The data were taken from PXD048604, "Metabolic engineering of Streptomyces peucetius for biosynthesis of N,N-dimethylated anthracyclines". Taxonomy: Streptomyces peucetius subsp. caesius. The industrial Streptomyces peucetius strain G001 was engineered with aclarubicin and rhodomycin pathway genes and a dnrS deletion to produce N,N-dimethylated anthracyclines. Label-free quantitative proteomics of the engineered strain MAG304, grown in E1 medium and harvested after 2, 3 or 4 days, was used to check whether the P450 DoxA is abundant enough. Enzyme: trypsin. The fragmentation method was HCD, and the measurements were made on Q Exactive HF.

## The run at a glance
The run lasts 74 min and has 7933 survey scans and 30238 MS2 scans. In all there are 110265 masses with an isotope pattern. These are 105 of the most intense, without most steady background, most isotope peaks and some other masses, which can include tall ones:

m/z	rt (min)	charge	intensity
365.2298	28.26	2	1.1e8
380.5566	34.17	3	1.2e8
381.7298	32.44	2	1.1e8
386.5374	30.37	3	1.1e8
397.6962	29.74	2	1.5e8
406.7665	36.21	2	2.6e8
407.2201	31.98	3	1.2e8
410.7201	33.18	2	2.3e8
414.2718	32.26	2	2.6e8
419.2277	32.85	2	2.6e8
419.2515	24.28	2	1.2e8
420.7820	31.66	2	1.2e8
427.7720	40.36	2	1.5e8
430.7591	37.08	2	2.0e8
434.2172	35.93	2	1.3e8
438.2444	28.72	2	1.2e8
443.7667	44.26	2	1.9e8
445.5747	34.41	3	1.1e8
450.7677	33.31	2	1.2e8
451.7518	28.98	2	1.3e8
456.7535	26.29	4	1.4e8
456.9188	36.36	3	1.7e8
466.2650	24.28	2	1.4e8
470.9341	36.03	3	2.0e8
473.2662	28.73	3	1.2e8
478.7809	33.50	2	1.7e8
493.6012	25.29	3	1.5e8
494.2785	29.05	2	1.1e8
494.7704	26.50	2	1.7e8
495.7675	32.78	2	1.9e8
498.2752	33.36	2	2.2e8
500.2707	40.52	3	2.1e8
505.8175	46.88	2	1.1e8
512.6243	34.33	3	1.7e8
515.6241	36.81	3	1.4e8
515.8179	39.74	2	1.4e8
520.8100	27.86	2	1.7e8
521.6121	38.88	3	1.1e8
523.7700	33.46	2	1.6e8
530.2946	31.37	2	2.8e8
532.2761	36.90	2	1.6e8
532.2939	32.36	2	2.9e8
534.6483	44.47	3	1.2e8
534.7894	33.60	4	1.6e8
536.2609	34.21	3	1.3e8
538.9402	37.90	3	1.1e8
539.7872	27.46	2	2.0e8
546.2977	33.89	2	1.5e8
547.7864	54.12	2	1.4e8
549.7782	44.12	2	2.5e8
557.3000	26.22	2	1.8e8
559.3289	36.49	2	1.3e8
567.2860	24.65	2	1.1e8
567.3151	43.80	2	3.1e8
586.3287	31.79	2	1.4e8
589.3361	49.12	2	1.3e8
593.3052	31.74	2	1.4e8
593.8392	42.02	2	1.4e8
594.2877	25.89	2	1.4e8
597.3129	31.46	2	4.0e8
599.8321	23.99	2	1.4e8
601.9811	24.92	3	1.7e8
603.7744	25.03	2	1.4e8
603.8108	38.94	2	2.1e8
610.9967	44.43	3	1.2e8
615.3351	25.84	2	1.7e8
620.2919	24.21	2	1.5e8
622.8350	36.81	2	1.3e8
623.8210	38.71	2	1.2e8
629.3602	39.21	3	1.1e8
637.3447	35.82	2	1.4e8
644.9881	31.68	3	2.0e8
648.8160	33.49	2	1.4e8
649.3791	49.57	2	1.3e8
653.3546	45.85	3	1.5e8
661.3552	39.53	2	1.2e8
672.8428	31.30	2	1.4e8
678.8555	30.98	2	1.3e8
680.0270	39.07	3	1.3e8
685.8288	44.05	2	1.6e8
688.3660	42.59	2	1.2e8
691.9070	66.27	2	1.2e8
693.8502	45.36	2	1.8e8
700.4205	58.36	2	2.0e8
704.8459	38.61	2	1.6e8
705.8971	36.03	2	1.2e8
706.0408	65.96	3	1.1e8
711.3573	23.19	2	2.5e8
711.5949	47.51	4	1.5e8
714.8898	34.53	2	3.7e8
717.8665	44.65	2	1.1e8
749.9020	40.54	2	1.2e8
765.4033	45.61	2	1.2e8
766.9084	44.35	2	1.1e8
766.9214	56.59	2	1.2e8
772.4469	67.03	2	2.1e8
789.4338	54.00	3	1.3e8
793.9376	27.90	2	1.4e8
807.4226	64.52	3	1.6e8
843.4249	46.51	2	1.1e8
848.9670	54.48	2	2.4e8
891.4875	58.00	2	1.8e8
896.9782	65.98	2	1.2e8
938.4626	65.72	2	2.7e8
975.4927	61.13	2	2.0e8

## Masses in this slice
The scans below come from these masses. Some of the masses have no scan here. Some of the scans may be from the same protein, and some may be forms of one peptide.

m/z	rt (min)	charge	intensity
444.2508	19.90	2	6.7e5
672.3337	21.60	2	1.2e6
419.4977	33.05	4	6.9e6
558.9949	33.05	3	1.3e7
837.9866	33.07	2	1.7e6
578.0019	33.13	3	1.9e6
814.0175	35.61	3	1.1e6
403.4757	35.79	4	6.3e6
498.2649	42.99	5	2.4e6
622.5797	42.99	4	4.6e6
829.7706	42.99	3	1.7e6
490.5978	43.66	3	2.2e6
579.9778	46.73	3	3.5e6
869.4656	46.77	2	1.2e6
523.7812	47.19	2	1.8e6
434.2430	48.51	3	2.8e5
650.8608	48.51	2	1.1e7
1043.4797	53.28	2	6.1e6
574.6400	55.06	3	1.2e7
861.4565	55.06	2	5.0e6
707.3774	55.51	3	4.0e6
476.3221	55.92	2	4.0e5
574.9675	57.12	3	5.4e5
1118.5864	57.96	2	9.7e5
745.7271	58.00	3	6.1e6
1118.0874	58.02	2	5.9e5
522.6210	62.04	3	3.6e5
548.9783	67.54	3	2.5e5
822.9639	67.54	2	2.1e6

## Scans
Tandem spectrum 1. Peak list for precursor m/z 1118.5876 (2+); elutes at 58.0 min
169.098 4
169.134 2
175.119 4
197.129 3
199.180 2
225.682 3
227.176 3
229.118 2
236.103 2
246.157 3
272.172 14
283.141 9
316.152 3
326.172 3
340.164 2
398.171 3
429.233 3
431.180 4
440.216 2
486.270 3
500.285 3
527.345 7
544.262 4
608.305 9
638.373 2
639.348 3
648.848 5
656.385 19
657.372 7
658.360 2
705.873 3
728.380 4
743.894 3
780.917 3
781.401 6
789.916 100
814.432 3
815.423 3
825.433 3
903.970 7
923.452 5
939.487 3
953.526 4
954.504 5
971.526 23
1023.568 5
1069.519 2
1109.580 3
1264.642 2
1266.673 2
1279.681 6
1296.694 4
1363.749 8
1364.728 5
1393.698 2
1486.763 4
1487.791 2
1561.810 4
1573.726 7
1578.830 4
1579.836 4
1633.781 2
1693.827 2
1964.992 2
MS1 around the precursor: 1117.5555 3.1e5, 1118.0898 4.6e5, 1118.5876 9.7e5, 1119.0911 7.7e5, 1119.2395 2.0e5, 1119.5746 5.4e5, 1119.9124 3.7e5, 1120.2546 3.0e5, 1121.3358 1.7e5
Hits: {"ILSDLDPANPLDSLDEVRPR as its M+1 isotope": "99%"}
Annotated peaks: PA internal at 169.098, y1 at 175.119, a2 at 199.180, b2 at 227.176, DL internal at 229.118, y2 at 272.172, PAN internal at 283.141, LSD internal at 316.152, LDP internal at 326.172, b4 at 429.233, SDLD internal at 431.180, NPLD internal at 440.216, y4 at 527.345, PANPLD internal at 608.305, y5-H2O at 638.373, y11^2+ at 648.848, y5 at 656.385, y12^2+ at 705.873, y14-H2O^2+ at 780.917, y14-NH3^2+ at 781.401, y14^2+ at 789.916, b8 at 825.433, y16^2+ at 903.970, b9 at 939.487, y8-H2O at 953.526, y8-NH3 at 954.504, y8 at 971.526, y9-NH3 at 1069.519, parent-NH3^2+ at 1109.580, b12 at 1264.642, y11 at 1296.694, y12-NH3 at 1393.698, y14-NH3 at 1561.810, y14 at 1578.830, y14 M+1 at 1579.836

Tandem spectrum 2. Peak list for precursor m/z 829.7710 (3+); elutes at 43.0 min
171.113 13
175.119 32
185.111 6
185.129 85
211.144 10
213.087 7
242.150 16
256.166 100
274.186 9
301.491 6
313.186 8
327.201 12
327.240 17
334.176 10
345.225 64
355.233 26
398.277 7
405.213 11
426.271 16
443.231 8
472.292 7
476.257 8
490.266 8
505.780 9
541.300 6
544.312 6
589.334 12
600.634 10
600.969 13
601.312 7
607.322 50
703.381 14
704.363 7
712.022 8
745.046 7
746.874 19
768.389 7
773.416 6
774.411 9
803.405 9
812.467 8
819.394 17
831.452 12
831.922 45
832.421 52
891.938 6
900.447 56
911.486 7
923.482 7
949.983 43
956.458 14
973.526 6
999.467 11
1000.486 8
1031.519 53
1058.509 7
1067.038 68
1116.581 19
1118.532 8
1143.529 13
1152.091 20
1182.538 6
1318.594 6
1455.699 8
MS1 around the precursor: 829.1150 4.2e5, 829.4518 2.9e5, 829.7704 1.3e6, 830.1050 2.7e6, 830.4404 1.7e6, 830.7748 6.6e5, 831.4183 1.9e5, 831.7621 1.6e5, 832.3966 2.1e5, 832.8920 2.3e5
Hits: {"ALAVAYVHGLGPRPEHPDFDAVR": "99%"}
Annotated peaks: AV internal at 171.113, y1 at 175.119, b2 at 185.129, PD internal at 213.087, AVA internal at 242.150, b3 at 256.166, y2 at 274.186, a4 at 327.240, VAY internal at 334.176, y3 at 345.225, b4 at 355.233, a5 at 398.277, AVAY internal at 405.213, b5 at 426.271, y4-NH3 at 443.231, b6 at 589.334, y5 at 607.322, y13^2+ at 746.874, y21^3+ at 768.389, y14^2+ at 803.405, y7 at 819.394, y15^2+ at 831.922, y15^2+ M+1 at 832.421, y16-NH3^2+ at 891.938, y16^2+ at 900.447, y17^2+ at 949.983, y8 at 956.458, y18^2+ at 1031.519, y19-NH3^2+ at 1058.509, y19^2+ at 1067.038, y20^2+ at 1116.581, y21^2+ at 1152.091, y10 at 1182.538

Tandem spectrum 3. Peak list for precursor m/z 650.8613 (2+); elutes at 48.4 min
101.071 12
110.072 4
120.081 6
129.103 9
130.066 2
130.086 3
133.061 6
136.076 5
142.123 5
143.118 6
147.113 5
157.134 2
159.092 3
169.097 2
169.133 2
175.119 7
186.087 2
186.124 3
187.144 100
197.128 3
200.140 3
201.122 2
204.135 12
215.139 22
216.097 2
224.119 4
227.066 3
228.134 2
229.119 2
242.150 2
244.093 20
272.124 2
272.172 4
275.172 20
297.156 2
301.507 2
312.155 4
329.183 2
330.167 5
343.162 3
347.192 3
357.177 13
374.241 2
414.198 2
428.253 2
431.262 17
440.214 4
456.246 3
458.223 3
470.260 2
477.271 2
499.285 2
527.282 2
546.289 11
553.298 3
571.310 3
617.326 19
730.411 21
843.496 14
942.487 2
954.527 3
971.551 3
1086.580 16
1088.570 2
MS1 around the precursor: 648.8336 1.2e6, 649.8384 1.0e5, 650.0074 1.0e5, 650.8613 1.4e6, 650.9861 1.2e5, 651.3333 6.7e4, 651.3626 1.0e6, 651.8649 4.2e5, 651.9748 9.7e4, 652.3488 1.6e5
Hits: {"TIDQLLADGVAGK": "99%"}
Annotated peaks: Imm-Q at 101.071, y1-H2O at 129.103, y1-NH3 at 130.086, y1 at 147.113, y2-H2O at 186.124, a2 at 187.144, b2-H2O at 197.128, ID-CO internal at 201.122, y2 at 204.135, b2 at 215.139, DQ-CO internal at 216.097, GVA internal at 228.134, ID internal at 229.119, QL internal at 242.150, DQ internal at 244.093, DGV internal at 272.124, y3 at 275.172, b3-H2O at 312.155, b3 at 330.167, ADGV internal at 343.162, IDQ internal at 357.177, y4 at 374.241, y5 at 431.262, b4-H2O at 440.214, b4 at 458.223, IDQL internal at 470.260, y10-H2O^2+ at 477.271, y6 at 546.289, b5-H2O at 553.298, b5 at 571.310, y7 at 617.326, y8 at 730.411, y9 at 843.496, y10-NH3 at 954.527, y10 at 971.551, y11 at 1086.580

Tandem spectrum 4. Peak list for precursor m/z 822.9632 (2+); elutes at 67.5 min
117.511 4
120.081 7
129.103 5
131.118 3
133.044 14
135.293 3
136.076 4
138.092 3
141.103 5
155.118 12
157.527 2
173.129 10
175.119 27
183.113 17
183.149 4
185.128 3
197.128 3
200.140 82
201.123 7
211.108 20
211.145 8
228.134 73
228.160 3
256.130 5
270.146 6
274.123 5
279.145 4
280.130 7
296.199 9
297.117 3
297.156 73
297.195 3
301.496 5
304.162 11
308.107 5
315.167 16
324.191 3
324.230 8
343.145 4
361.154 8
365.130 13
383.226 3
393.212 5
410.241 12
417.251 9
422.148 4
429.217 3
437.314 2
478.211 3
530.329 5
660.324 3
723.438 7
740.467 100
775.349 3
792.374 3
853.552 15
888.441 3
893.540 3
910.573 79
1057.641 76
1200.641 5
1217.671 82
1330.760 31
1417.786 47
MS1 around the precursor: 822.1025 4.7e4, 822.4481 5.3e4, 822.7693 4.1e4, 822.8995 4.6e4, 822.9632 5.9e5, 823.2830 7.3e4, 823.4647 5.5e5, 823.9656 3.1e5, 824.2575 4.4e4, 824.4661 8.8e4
Hits: {"NLSLC[+57.0215]FGLPLLLER": "99%"}
Annotated peaks: Imm-F at 120.081, Imm-C(cam) at 133.044, LS-CO internal at 173.129, y1 at 175.119, LS-H2O internal at 183.113, LP-CO internal at 183.149, a2 at 200.140, LS internal at 201.123, b2-NH3 at 211.108, LP internal at 211.145, b2 at 228.134, LC[+57.0215] internal at 274.123, b3-H2O at 297.156, y2 at 304.162, C[+57.0215]F internal at 308.107, b3 at 315.167, LPL internal at 324.230, SLC[+57.0215]-H2O internal at 343.145, SLC[+57.0215] internal at 361.154, C[+57.0215]FG internal at 365.130, b4-H2O at 410.241, LPLL internal at 437.314, LC[+57.0215]FG internal at 478.211, y4 at 530.329, y6-NH3 at 723.438, y6 at 740.467, b7-NH3 at 775.349, b7 at 792.374, y7 at 853.552, y8-NH3 at 893.540, y8 at 910.573, y9 at 1057.641, y10-NH3 at 1200.641, y10 at 1217.671, y11 at 1330.760, y12 at 1417.786

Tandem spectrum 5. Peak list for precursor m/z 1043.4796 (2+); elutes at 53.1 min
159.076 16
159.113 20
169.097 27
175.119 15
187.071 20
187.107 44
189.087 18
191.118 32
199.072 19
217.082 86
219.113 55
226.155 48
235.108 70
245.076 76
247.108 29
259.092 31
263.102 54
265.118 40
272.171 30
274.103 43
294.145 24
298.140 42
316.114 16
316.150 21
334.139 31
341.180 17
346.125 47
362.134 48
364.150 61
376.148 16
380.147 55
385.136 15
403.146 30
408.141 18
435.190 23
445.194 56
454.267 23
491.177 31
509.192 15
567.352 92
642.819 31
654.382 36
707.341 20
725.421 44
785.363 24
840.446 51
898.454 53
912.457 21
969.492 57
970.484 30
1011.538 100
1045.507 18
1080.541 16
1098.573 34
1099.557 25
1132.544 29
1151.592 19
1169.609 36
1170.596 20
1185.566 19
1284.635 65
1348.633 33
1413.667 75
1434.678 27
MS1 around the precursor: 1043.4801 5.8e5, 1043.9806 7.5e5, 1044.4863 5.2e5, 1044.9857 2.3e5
Hits: {"VSEEPKDLLSADEYTDFAG": "99%"}
Annotated peaks: a2 at 159.113, b2-H2O at 169.097, b2 at 187.107, SAD internal at 274.103, y3 at 294.145, b3-H2O at 298.140, ADE internal at 316.114, b3 at 316.150, DFA internal at 334.139, PKD internal at 341.180, SEE internal at 346.125, YTD-H2O internal at 362.134, TDF internal at 364.150, YTD internal at 380.147, SADE internal at 403.146, DEY internal at 408.141, TDFA internal at 435.190, b4 at 445.194, PKDL internal at 454.267, DEYT internal at 509.192, PKDLL internal at 567.352, b12^2+ at 642.819, PKDLLS internal at 654.382, b13^2+ at 707.341, b7 at 785.363, b8 at 898.454, b9 at 1011.538, b10 at 1098.573, b11-H2O at 1151.592, b11 at 1169.609, b12 at 1284.635, b13 at 1413.667

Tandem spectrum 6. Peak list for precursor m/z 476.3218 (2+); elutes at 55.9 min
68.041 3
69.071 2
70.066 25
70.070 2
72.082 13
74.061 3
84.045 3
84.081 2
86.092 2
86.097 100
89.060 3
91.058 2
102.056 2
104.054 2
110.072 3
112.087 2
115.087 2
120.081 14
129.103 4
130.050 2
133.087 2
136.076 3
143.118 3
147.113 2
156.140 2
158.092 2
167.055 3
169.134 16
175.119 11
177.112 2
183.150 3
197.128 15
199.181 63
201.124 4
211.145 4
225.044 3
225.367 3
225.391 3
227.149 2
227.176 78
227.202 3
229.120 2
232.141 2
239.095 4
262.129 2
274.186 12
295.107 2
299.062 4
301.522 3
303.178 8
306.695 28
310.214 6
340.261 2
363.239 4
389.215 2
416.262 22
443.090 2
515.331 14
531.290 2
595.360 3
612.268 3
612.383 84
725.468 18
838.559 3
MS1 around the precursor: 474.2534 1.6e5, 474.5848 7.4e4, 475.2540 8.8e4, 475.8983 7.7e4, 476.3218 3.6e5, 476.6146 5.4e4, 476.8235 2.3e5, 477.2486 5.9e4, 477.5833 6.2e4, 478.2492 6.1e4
Hits: {"ILLPVLAGR": "99%"}
Annotated peaks: Imm-P at 70.066, Imm-V at 72.082, Imm-L/I at 86.097, Imm-R-NH3 at 112.087, y1-NH3 at 158.092, PV-CO internal at 169.134, y1 at 175.119, LP-CO internal at 183.150, PV internal at 197.128, a2 at 199.181, LP internal at 211.145, b2 at 227.176, y2 at 232.141, y3 at 303.178, y6^2+ at 306.695, LPV internal at 310.214, b3 at 340.261, y7^2+ at 363.239, y4 at 416.262, y5 at 515.331, y6-NH3 at 595.360, y6 at 612.383, y7 at 725.468, y8 at 838.559

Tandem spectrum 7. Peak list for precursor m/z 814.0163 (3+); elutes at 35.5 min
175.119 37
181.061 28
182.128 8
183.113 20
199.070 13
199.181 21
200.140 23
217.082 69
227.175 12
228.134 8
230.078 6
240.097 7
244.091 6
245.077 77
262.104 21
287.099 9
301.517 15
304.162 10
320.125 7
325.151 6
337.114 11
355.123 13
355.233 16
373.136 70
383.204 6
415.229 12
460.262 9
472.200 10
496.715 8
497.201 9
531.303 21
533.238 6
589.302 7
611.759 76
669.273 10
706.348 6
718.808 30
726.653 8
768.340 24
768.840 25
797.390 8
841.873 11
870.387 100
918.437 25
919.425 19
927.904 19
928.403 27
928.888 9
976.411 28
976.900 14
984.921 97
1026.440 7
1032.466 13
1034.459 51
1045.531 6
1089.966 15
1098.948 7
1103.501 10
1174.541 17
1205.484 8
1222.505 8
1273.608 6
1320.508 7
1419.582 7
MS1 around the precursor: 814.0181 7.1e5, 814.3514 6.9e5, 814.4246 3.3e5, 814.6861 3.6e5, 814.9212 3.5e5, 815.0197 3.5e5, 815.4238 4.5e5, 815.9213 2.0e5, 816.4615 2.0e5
Hits: {"DEQVNDGFVVDTENC[+57.0215]EERER": "99%"}
Annotated peaks: y1 at 175.119, QV-CO internal at 200.140, a2 at 217.082, QV internal at 228.134, ND internal at 230.078, EN internal at 244.091, b2 at 245.077, NDG internal at 287.099, y2 at 304.162, DGF internal at 320.125, b3-H2O at 355.123, b3 at 373.136, y3 at 460.262, b4 at 472.200, y7^2+ at 496.715, y4 at 589.302, y9^2+ at 611.759, y10^2+ at 669.273, y11^2+ at 718.808, y12^2+ at 768.340, y12^2+ M+1 at 768.840, y13^2+ at 841.873, y14^2+ at 870.387, y15^2+ at 927.904, y15^2+ M+1 at 928.403, y16-NH3^2+ at 976.411, y16^2+ at 984.921, y17^2+ at 1034.459, y18-NH3^2+ at 1089.966, b10 at 1103.501, y9-NH3 at 1205.484, y9 at 1222.505, y10-NH3 at 1320.508, y11-NH3 at 1419.582

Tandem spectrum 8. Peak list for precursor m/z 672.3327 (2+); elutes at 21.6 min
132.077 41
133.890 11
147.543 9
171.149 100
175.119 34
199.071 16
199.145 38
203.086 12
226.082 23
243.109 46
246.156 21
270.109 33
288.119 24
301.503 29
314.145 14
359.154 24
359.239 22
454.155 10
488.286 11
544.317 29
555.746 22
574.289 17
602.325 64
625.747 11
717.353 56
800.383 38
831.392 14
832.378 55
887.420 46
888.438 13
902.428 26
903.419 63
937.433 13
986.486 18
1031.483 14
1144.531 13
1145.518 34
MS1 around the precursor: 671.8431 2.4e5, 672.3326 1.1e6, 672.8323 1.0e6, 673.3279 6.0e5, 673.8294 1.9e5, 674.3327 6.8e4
Hits: {"VVNQADN[+0.9840]NELAR": "95%"}
Annotated peaks: a2 at 171.149, y1 at 175.119, b2 at 199.145, NQ internal at 243.109, y2 at 246.156, NQA internal at 314.145, y3 at 359.239, y4 at 488.286, y5 at 602.325, y6 at 717.353, y7 at 832.378, y8 at 903.419, y9 at 1031.483, y10 at 1145.518

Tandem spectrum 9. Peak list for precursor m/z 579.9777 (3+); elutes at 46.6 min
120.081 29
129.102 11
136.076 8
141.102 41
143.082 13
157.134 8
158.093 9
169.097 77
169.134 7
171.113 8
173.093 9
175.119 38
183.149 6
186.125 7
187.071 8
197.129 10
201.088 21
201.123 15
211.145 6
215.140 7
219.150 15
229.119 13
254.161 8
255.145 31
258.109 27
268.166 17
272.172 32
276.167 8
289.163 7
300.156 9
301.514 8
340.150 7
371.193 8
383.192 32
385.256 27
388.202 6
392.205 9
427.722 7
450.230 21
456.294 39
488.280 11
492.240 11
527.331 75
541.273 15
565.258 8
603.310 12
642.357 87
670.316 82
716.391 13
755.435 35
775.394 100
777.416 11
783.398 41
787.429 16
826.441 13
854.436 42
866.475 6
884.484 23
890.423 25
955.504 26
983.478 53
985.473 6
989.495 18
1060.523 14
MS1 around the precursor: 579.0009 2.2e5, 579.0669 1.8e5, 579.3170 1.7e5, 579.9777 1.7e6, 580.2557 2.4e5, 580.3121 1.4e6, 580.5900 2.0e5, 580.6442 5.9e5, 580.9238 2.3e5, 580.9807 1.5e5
Hits: {"RPTGEEIAELDAALPR": "99%"}
Annotated peaks: AA internal at 143.082, y1-NH3 at 158.093, AE-CO internal at 173.093, y1 at 175.119, LP-CO internal at 183.149, GE internal at 187.071, AE internal at 201.088, LD-CO internal at 201.123, LP internal at 211.145, LD internal at 229.119, b2 at 254.161, y2-NH3 at 255.145, DAA internal at 258.109, y2 at 272.172, LDA internal at 300.156, LDAA internal at 371.193, y3 at 385.256, b7^2+ at 392.205, b8^2+ at 427.722, y4 at 456.294, b9^2+ at 492.240, y5 at 527.331, b5 at 541.273, y6 at 642.357, b6 at 670.316, y7 at 755.435, b7 at 783.398, a8 at 826.441, b8 at 854.436, y8-H2O at 866.475, y8 at 884.484, b9 at 983.478

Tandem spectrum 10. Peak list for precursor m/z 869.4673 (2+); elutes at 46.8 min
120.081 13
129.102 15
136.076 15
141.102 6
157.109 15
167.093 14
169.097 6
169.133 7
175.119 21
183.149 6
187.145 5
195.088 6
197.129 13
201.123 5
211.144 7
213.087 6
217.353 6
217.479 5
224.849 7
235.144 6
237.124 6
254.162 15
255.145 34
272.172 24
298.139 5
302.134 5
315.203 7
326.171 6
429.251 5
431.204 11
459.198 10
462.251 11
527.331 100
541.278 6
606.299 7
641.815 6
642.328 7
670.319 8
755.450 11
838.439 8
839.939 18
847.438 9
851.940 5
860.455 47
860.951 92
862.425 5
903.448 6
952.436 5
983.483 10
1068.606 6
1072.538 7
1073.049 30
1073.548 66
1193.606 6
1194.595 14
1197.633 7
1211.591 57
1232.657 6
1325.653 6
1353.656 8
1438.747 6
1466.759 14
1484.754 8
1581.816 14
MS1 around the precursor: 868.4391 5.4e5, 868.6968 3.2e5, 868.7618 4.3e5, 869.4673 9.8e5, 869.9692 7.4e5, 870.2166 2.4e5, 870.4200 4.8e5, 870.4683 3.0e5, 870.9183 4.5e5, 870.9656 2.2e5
Same neutral mass as scan 9, in a different charge state and at about the same time. The peaks in common include scan 9's b2, b5, b6, b9, y1, y2, y5 and y7.
Hits: {"RPTGEEIAELDAALPR": "90%"}
Annotated peaks: y1-H2O at 157.109, y1 at 175.119, LP-CO internal at 183.149, LP internal at 211.144, b2 at 254.162, y2-NH3 at 255.145, y2 at 272.172, y5 at 527.331, b5 at 541.278, b11^2+ at 606.299, b12^2+ at 641.815, b6 at 670.319, y7 at 755.450, parent-H2O^2+ at 860.455, parent-NH3^2+ at 860.951, b9 at 983.483, y10 at 1068.606, y11 at 1197.633, b11 at 1211.591, b13 at 1353.656, b14 at 1466.759, y14 at 1484.754, y15 at 1581.816

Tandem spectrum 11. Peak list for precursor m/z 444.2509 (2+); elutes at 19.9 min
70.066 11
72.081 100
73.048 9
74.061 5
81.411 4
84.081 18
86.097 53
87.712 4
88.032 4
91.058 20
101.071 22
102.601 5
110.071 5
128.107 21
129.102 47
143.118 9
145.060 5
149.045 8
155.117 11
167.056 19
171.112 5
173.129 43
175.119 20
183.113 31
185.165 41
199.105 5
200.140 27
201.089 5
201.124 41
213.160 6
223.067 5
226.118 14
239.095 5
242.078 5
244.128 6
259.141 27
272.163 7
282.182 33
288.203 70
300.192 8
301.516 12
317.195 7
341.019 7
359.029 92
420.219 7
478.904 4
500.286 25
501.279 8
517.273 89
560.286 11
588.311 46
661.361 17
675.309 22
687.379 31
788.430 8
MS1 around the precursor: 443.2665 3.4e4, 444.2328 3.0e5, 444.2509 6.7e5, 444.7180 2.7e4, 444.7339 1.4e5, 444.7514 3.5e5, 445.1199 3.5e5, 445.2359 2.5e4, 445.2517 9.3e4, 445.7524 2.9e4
Hits: {"VTVAPTGSR": "99%"}
Annotated peaks: Imm-P at 70.066, Imm-V at 72.081, Imm-T at 74.061, VA-CO internal at 143.118, GS internal at 145.060, VA internal at 171.112, a2 at 173.129, y1 at 175.119, b2-H2O at 183.113, b2 at 201.124, y5^2+ at 259.141, TVA internal at 272.163, b3-H2O at 282.182, b3 at 300.192, y4 at 420.219, y5 at 517.273, y6 at 588.311, y7 at 687.379, y8 at 788.430

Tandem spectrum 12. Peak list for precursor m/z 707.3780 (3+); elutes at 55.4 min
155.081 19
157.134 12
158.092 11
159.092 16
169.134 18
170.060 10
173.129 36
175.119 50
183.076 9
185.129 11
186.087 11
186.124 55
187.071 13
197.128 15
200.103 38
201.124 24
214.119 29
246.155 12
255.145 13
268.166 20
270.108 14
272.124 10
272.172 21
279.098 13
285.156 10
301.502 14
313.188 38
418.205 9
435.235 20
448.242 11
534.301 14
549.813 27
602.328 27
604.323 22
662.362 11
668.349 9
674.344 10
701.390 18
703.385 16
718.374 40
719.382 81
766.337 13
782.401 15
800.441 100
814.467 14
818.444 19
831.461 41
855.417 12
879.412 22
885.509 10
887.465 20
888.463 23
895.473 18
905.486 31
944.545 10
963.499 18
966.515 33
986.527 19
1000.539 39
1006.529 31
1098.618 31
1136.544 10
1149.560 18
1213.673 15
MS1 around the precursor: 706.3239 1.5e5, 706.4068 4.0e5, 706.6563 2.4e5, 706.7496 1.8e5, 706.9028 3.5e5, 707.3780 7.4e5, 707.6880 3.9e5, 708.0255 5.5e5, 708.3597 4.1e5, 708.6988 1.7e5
Hits: {"IAAHLGFANAFTSVGQVYPR as its M+1 isotope": "99%"}
Annotated peaks: a2 at 157.134, y1-NH3 at 158.092, y1 at 175.119, b2 at 185.129, y2-NH3 at 255.145, y2 at 272.172, VGQ internal at 285.156, y3-NH3 at 418.205, y3 at 435.235, b9^2+ at 448.242, y4 at 534.301, y5 at 662.362, y6 at 719.382, y7 at 818.444, y8-H2O at 887.465, y8-NH3 at 888.463, b9 at 895.473, y8 at 905.486, b10 at 966.515, y9 at 1006.529

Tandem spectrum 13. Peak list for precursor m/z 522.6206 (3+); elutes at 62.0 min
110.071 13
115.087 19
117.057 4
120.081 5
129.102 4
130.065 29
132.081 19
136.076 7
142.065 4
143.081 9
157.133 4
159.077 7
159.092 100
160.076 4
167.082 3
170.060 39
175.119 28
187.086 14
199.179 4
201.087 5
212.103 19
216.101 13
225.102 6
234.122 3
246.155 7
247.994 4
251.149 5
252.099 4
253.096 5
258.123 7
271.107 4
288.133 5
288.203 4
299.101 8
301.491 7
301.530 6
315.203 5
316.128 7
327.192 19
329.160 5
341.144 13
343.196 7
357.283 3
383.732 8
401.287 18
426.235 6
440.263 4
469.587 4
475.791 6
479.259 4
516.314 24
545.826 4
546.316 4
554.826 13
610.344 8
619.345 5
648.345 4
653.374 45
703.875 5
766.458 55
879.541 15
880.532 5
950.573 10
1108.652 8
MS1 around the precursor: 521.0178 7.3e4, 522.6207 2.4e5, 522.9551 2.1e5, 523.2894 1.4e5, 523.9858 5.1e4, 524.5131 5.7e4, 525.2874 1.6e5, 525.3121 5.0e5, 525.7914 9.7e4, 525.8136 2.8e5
Hits: {"AAWEGTAILHDLIR": "99%"}
Annotated peaks: Imm-H at 110.071, a2 at 115.087, b2 at 143.081, GT internal at 159.077, Imm-W at 159.092, y1 at 175.119, LH internal at 251.149, AW internal at 258.123, WE-CO internal at 288.133, y2 at 288.203, WE internal at 316.128, y5^2+ at 327.192, b3 at 329.160, GTAI internal at 343.196, y6^2+ at 383.732, y3 at 401.287, y8^2+ at 475.791, ILHD internal at 479.259, y4 at 516.314, y10-H2O^2+ at 545.826, y10-NH3^2+ at 546.316, y10^2+ at 554.826, y11-H2O^2+ at 610.344, y11^2+ at 619.345, y5 at 653.374, y12-NH3^2+ at 703.875, y6 at 766.458, y7 at 879.541, y8 at 950.573, y10 at 1108.652

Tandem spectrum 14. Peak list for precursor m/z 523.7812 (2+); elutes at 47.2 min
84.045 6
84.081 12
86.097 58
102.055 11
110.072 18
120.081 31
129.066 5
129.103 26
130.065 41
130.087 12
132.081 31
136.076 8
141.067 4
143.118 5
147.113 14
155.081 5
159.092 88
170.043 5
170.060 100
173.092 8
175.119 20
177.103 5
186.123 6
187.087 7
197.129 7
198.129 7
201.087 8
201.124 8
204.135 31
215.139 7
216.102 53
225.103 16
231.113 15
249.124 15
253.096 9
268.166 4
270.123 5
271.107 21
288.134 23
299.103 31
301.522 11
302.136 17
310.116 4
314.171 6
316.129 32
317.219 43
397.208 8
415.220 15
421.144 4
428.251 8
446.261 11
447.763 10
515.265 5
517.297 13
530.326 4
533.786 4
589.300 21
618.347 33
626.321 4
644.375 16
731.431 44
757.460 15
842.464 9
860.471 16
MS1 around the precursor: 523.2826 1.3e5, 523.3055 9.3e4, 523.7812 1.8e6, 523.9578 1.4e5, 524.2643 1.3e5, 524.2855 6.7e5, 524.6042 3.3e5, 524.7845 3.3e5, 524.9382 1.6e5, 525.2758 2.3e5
Hits: {"WELTAELGK": "99%"}
Annotated peaks: Imm-E-H2O at 84.045, Imm-K-NH3 at 84.081, Imm-L/I at 86.097, Imm-E at 102.055, y1-H2O at 129.103, y1-NH3 at 130.087, y1 at 147.113, Imm-W at 159.092, y2-H2O at 186.123, y2 at 204.135, a2 at 288.134, TAE internal at 302.136, AEL internal at 314.171, b2 at 316.129, y3 at 317.219, ELTA internal at 415.220, y4-H2O at 428.251, y4 at 446.261, parent-NH3^2+ at 515.265, y5 at 517.297, y6 at 618.347, y7 at 731.431, y8-H2O at 842.464, y8 at 860.471

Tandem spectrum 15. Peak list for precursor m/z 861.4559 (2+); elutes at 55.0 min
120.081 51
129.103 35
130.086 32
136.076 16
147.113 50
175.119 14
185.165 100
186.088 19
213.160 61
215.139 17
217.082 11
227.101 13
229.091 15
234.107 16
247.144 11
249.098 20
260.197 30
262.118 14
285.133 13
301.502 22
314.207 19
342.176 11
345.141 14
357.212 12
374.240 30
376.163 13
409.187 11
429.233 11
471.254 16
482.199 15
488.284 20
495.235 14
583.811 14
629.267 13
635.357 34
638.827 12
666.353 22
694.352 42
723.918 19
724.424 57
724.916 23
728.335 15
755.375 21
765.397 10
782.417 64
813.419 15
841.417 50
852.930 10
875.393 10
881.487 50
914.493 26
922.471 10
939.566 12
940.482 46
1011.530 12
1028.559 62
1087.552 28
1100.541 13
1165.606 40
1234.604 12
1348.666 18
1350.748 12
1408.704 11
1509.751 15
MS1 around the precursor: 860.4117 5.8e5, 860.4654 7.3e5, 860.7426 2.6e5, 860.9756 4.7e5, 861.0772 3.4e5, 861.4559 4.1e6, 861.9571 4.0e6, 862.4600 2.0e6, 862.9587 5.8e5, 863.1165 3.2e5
Hits: {"VLTDQHFVFFNNLK": "99%"}
Annotated peaks: Imm-F at 120.081, y1-H2O at 129.103, y1-NH3 at 130.086, y1 at 147.113, a2 at 185.165, b2 at 213.160, LT internal at 215.139, TD internal at 217.082, NN internal at 229.091, FV internal at 247.144, y2 at 260.197, FN internal at 262.118, HF internal at 285.133, b3 at 314.207, NNL internal at 342.176, TDQ internal at 345.141, y3-NH3 at 357.212, y3 at 374.240, FNN internal at 376.163, FFN internal at 409.187, b4 at 429.233, y4-NH3 at 471.254, TDQH internal at 482.199, y4 at 488.284, y5 at 635.357, y10-NH3^2+ at 638.827, a6 at 666.353, b6 at 694.352, y12^2+ at 755.375, y6-NH3 at 765.397, y6 at 782.417, a7 at 813.419, b7 at 841.417, parent-NH3^2+ at 852.930, y7 at 881.487, b8-H2O at 922.471, b8 at 940.482, y8-NH3 at 1011.530, y8 at 1028.559, b9 at 1087.552, y9 at 1165.606, b10 at 1234.604, b11 at 1348.666, y11 at 1408.704, y12 at 1509.751

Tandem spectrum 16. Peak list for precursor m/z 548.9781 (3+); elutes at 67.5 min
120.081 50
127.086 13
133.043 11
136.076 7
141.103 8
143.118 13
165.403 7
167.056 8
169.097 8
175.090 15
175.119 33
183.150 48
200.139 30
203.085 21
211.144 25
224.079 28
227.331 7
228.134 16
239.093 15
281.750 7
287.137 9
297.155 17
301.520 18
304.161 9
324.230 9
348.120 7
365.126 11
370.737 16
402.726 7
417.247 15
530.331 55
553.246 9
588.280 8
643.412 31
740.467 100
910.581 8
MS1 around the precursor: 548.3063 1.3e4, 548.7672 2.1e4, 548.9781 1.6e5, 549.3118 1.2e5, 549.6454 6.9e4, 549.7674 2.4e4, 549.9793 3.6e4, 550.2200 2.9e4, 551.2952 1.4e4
The same neutral mass as scan 4, in a different charge state and at about the same time. The peaks in common include scan 4's b2, y1, y2, y4 and y6.
Hits: {"NLSLC[+57.0215]FGLPLLLER": "99%"}
Annotated peaks: Imm-F at 120.081, Imm-C(cam) at 133.043, y1 at 175.119, LP-CO internal at 183.150, a2 at 200.139, LP internal at 211.144, b2 at 228.134, y2-NH3 at 287.137, b3-H2O at 297.155, y2 at 304.161, LPL internal at 324.230, C[+57.0215]FG internal at 365.126, y6^2+ at 370.737, y3 at 417.247, y4 at 530.331, b5 at 588.280, y5 at 643.412, y6 at 740.467

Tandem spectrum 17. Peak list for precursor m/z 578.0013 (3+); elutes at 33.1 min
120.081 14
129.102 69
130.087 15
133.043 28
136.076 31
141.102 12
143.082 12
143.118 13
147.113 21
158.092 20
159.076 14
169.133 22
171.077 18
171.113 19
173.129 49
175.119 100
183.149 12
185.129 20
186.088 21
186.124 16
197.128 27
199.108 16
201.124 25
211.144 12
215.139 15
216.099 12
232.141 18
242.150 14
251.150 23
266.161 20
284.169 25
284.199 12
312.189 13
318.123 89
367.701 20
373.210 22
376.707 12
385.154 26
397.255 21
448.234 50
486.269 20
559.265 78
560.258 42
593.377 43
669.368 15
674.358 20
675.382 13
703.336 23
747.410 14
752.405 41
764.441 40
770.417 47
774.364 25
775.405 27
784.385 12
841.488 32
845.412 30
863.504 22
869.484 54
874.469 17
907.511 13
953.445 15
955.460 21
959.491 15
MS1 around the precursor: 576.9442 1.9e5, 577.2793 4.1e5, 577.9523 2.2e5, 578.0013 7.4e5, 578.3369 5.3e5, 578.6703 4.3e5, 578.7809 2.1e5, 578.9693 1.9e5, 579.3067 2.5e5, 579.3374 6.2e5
Hits: {"[+57.0215]-GTSRPITVVGNPVLHK": "60%"}
Annotated peaks: y1-H2O at 129.102, y1-NH3 at 130.087, y1 at 147.113, b2 at 216.099, y2-H2O at 266.161, y2 at 284.169, PIT internal at 312.189, b7-H2O^2+ at 376.707, y3 at 397.255, y5 at 593.377, b6 at 669.368, y7-NH3 at 747.410, b7-H2O at 752.405, y7 at 764.441, b7 at 770.417, a8 at 841.488, y8 at 863.504, b8 at 869.484

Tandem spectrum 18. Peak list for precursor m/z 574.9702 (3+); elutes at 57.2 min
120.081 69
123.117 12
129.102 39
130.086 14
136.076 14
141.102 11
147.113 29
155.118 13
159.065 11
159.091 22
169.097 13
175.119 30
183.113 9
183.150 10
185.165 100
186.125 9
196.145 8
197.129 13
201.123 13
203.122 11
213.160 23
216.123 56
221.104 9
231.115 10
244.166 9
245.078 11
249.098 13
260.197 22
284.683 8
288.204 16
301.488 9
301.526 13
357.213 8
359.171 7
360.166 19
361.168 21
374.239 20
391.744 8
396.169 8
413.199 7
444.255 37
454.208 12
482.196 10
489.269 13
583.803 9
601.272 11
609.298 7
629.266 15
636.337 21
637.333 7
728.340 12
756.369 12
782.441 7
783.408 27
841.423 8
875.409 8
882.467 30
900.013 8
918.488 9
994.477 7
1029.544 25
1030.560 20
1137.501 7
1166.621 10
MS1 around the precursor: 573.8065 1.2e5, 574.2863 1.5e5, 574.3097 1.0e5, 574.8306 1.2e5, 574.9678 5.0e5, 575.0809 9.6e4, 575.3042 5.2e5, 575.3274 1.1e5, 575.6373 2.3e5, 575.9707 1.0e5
Against scan 15, the neutral mass is about 0.99 Da heavier. Recurring here: scan 15's b2, b7, y1, y2 and y3. Shifted by that mass: that scan's y4 to 489.269, y5 to 636.337, y6 to 783.408, y7 to 882.467, y8 to 1029.544.
Hits: {"VLTDQHFVFFN[+0.9840]NLK": "95%"}
Annotated peaks: Imm-F at 120.081, y1-H2O at 129.102, y1-NH3 at 130.086, y1 at 147.113, a2 at 185.165, b2 at 213.160, y2 at 260.197, y3-NH3 at 357.213, y3 at 374.239, y4 at 489.269, y9^2+ at 583.803, b10-NH3^2+ at 609.298, y5 at 636.337, y6 at 783.408, b7 at 841.423, y7 at 882.467, y8 at 1029.544, y9 at 1166.621

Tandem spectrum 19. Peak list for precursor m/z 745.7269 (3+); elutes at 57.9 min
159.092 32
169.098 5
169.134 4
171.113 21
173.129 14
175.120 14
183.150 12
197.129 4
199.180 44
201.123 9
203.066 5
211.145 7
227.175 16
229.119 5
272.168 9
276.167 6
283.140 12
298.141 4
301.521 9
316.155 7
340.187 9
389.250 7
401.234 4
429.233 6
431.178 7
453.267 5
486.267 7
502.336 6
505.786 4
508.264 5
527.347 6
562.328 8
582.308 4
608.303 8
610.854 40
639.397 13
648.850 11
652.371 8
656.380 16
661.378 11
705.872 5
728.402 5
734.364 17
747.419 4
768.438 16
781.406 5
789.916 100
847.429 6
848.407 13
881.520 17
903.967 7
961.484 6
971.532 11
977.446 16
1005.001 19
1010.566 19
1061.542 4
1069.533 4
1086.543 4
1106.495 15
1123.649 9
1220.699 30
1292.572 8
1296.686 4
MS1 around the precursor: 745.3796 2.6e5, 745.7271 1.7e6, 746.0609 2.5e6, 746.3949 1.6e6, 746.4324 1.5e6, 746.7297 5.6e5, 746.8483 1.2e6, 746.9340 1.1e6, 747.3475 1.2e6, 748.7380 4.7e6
Hits: {"ILSDLDPANPLDSLDEVRPR": "99%"}
Annotated peaks: y1 at 175.120, a2 at 199.180, b2 at 227.175, y2 at 272.168, PAN internal at 283.140, b4 at 429.233, SDLD internal at 431.178, y8^2+ at 486.267, y4 at 527.347, PANPLD internal at 608.303, y11^2+ at 648.850, y5 at 656.380, y12^2+ at 705.872, y14-NH3^2+ at 781.406, y14^2+ at 789.916, y15^2+ at 847.429, y16^2+ at 903.967, y17^2+ at 961.484, y8 at 971.532, y18^2+ at 1005.001, y19^2+ at 1061.542, y9-NH3 at 1069.533, y9 at 1086.543, y11 at 1296.686

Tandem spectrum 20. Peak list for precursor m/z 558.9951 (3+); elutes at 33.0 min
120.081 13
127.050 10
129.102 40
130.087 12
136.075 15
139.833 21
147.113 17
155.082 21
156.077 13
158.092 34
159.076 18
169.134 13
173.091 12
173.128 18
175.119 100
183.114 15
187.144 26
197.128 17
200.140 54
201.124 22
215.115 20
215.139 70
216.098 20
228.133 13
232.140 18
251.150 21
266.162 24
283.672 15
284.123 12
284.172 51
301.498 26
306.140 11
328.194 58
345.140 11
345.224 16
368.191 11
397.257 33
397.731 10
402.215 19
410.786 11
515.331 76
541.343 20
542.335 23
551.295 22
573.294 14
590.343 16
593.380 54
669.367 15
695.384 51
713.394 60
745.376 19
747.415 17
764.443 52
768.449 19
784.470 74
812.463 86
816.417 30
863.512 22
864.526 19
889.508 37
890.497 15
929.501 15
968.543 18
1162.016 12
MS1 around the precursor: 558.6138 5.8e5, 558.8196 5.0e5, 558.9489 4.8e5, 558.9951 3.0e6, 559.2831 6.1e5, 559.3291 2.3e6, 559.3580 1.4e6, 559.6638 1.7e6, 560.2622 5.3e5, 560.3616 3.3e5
Hits: {"GTSRPITVVGNPVLHK": "99%"}
Annotated peaks: y1-H2O at 129.102, y1-NH3 at 130.087, y1 at 147.113, b2 at 159.076, y2-H2O at 266.162, y2 at 284.172, VGNP internal at 368.191, y3 at 397.257, b8-H2O^2+ at 397.731, b4 at 402.215, y5 at 593.380, b7-H2O at 695.384, b7 at 713.394, y7-NH3 at 747.415, y7 at 764.443, a8 at 784.470, b8 at 812.463, y8 at 863.512, b10 at 968.543

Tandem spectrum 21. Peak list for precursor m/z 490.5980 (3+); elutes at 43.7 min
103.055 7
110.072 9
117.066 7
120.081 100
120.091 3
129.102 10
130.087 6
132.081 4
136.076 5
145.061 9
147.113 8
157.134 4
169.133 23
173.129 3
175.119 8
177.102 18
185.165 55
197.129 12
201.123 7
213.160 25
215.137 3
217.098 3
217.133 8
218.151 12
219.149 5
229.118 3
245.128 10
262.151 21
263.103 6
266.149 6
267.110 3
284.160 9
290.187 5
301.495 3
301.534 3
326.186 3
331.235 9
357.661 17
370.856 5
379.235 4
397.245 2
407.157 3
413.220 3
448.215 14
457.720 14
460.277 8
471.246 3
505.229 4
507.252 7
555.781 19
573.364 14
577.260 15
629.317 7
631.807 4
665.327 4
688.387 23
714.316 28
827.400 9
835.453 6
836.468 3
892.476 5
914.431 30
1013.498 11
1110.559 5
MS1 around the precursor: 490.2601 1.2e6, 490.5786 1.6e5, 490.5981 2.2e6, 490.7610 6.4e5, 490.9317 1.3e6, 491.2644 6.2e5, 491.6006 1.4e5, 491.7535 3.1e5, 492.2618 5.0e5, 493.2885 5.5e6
Hits: {"IVFPVSIHEGESR": "99%"}
Annotated peaks: Imm-H at 110.072, Imm-F at 120.081, PV-CO internal at 169.133, SI-CO internal at 173.129, y1 at 175.119, a2 at 185.165, PV internal at 197.129, SI internal at 201.123, b2 at 213.160, FP-CO internal at 217.133, FP internal at 245.128, y2 at 262.151, PVS-H2O internal at 266.149, HE internal at 267.110, PVS internal at 284.160, y6^2+ at 357.661, y10^3+ at 370.856, PVSI internal at 397.245, y4 at 448.215, y8^2+ at 457.720, y9^2+ at 507.252, y10^2+ at 555.781, y5 at 577.260, y11^2+ at 629.317, y6 at 714.316, y7 at 827.400, y8 at 914.431, y9 at 1013.498, y10 at 1110.559
Likely co-fragmented peptide: SGFDIEIAK, 2+, precursor 490.26. Ions: b2 at 145.061, y1 at 147.113, y2 at 218.151, y3 at 331.235, b4 at 407.157, y4 at 460.277, y5 at 573.364, y6 at 688.387, y7 at 835.453, y8 at 892.476

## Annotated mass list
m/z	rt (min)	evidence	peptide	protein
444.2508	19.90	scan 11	VTVAPTGSR	-
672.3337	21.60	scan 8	VVNQADN[+0.9840]NELAR	TerD family protein (A0ABY6IC04)
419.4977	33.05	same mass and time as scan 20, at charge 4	GTSRPITVVGNPVLHK	def
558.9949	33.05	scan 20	GTSRPITVVGNPVLHK	def
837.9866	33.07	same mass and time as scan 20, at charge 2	GTSRPITVVGNPVLHK	def
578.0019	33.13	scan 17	[+57.0215]-GTSRPITVVGNPVLHK (uncertain)	def, if the peptide is right
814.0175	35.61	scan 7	DEQVNDGFVVDTENC[+57.0215]EERER	def
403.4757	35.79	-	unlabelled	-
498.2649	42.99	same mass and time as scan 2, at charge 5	ALAVAYVHGLGPRPEHPDFDAVR	-
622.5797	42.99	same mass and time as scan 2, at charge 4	ALAVAYVHGLGPRPEHPDFDAVR	-
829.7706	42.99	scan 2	ALAVAYVHGLGPRPEHPDFDAVR	-
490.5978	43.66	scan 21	IVFPVSIHEGESR	TerD family protein (A0ABY6IC04)
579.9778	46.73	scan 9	RPTGEEIAELDAALPR	-
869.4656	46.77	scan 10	RPTGEEIAELDAALPR	-
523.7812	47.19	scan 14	WELTAELGK	-
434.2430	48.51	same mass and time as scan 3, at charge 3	TIDQLLADGVAGK	-
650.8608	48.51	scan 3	TIDQLLADGVAGK	-
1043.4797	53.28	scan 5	VSEEPKDLLSADEYTDFAG	-
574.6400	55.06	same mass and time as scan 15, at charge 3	VLTDQHFVFFNNLK	TerD family protein (A0ABY6IC04)
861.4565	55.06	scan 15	VLTDQHFVFFNNLK	TerD family protein (A0ABY6IC04)
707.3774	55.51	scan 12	IAAHLGFANAFTSVGQVYPR as its M+1 isotope	-
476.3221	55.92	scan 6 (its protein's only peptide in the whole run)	ILLPVLAGR	treY (rests on one peptide)
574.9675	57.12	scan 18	VLTDQHFVFFN[+0.9840]NLK	TerD family protein (A0ABY6IC04)
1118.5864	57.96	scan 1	ILSDLDPANPLDSLDEVRPR as its M+1 isotope	-
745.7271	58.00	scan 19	ILSDLDPANPLDSLDEVRPR	-
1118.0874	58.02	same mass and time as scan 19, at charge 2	ILSDLDPANPLDSLDEVRPR	-
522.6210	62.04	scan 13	AAWEGTAILHDLIR	-
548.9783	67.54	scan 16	NLSLC[+57.0215]FGLPLLLER	-
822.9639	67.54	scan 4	NLSLC[+57.0215]FGLPLLLER	-

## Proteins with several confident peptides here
- Scans 7 and 20: 2 peptides of Peptide deformylase (def, A0ABY6IDN8). These scans cover residues 9-28 and 34-49 of its 211 residues. Scan 17 may belong here too.
- Scans 8, 15, 18 and 21: 3 peptides of TerD family protein (OGH68_19900, A0ABY6IC04). These scans cover residues 54-67, 105-117 and 131-142 of its 191 residues.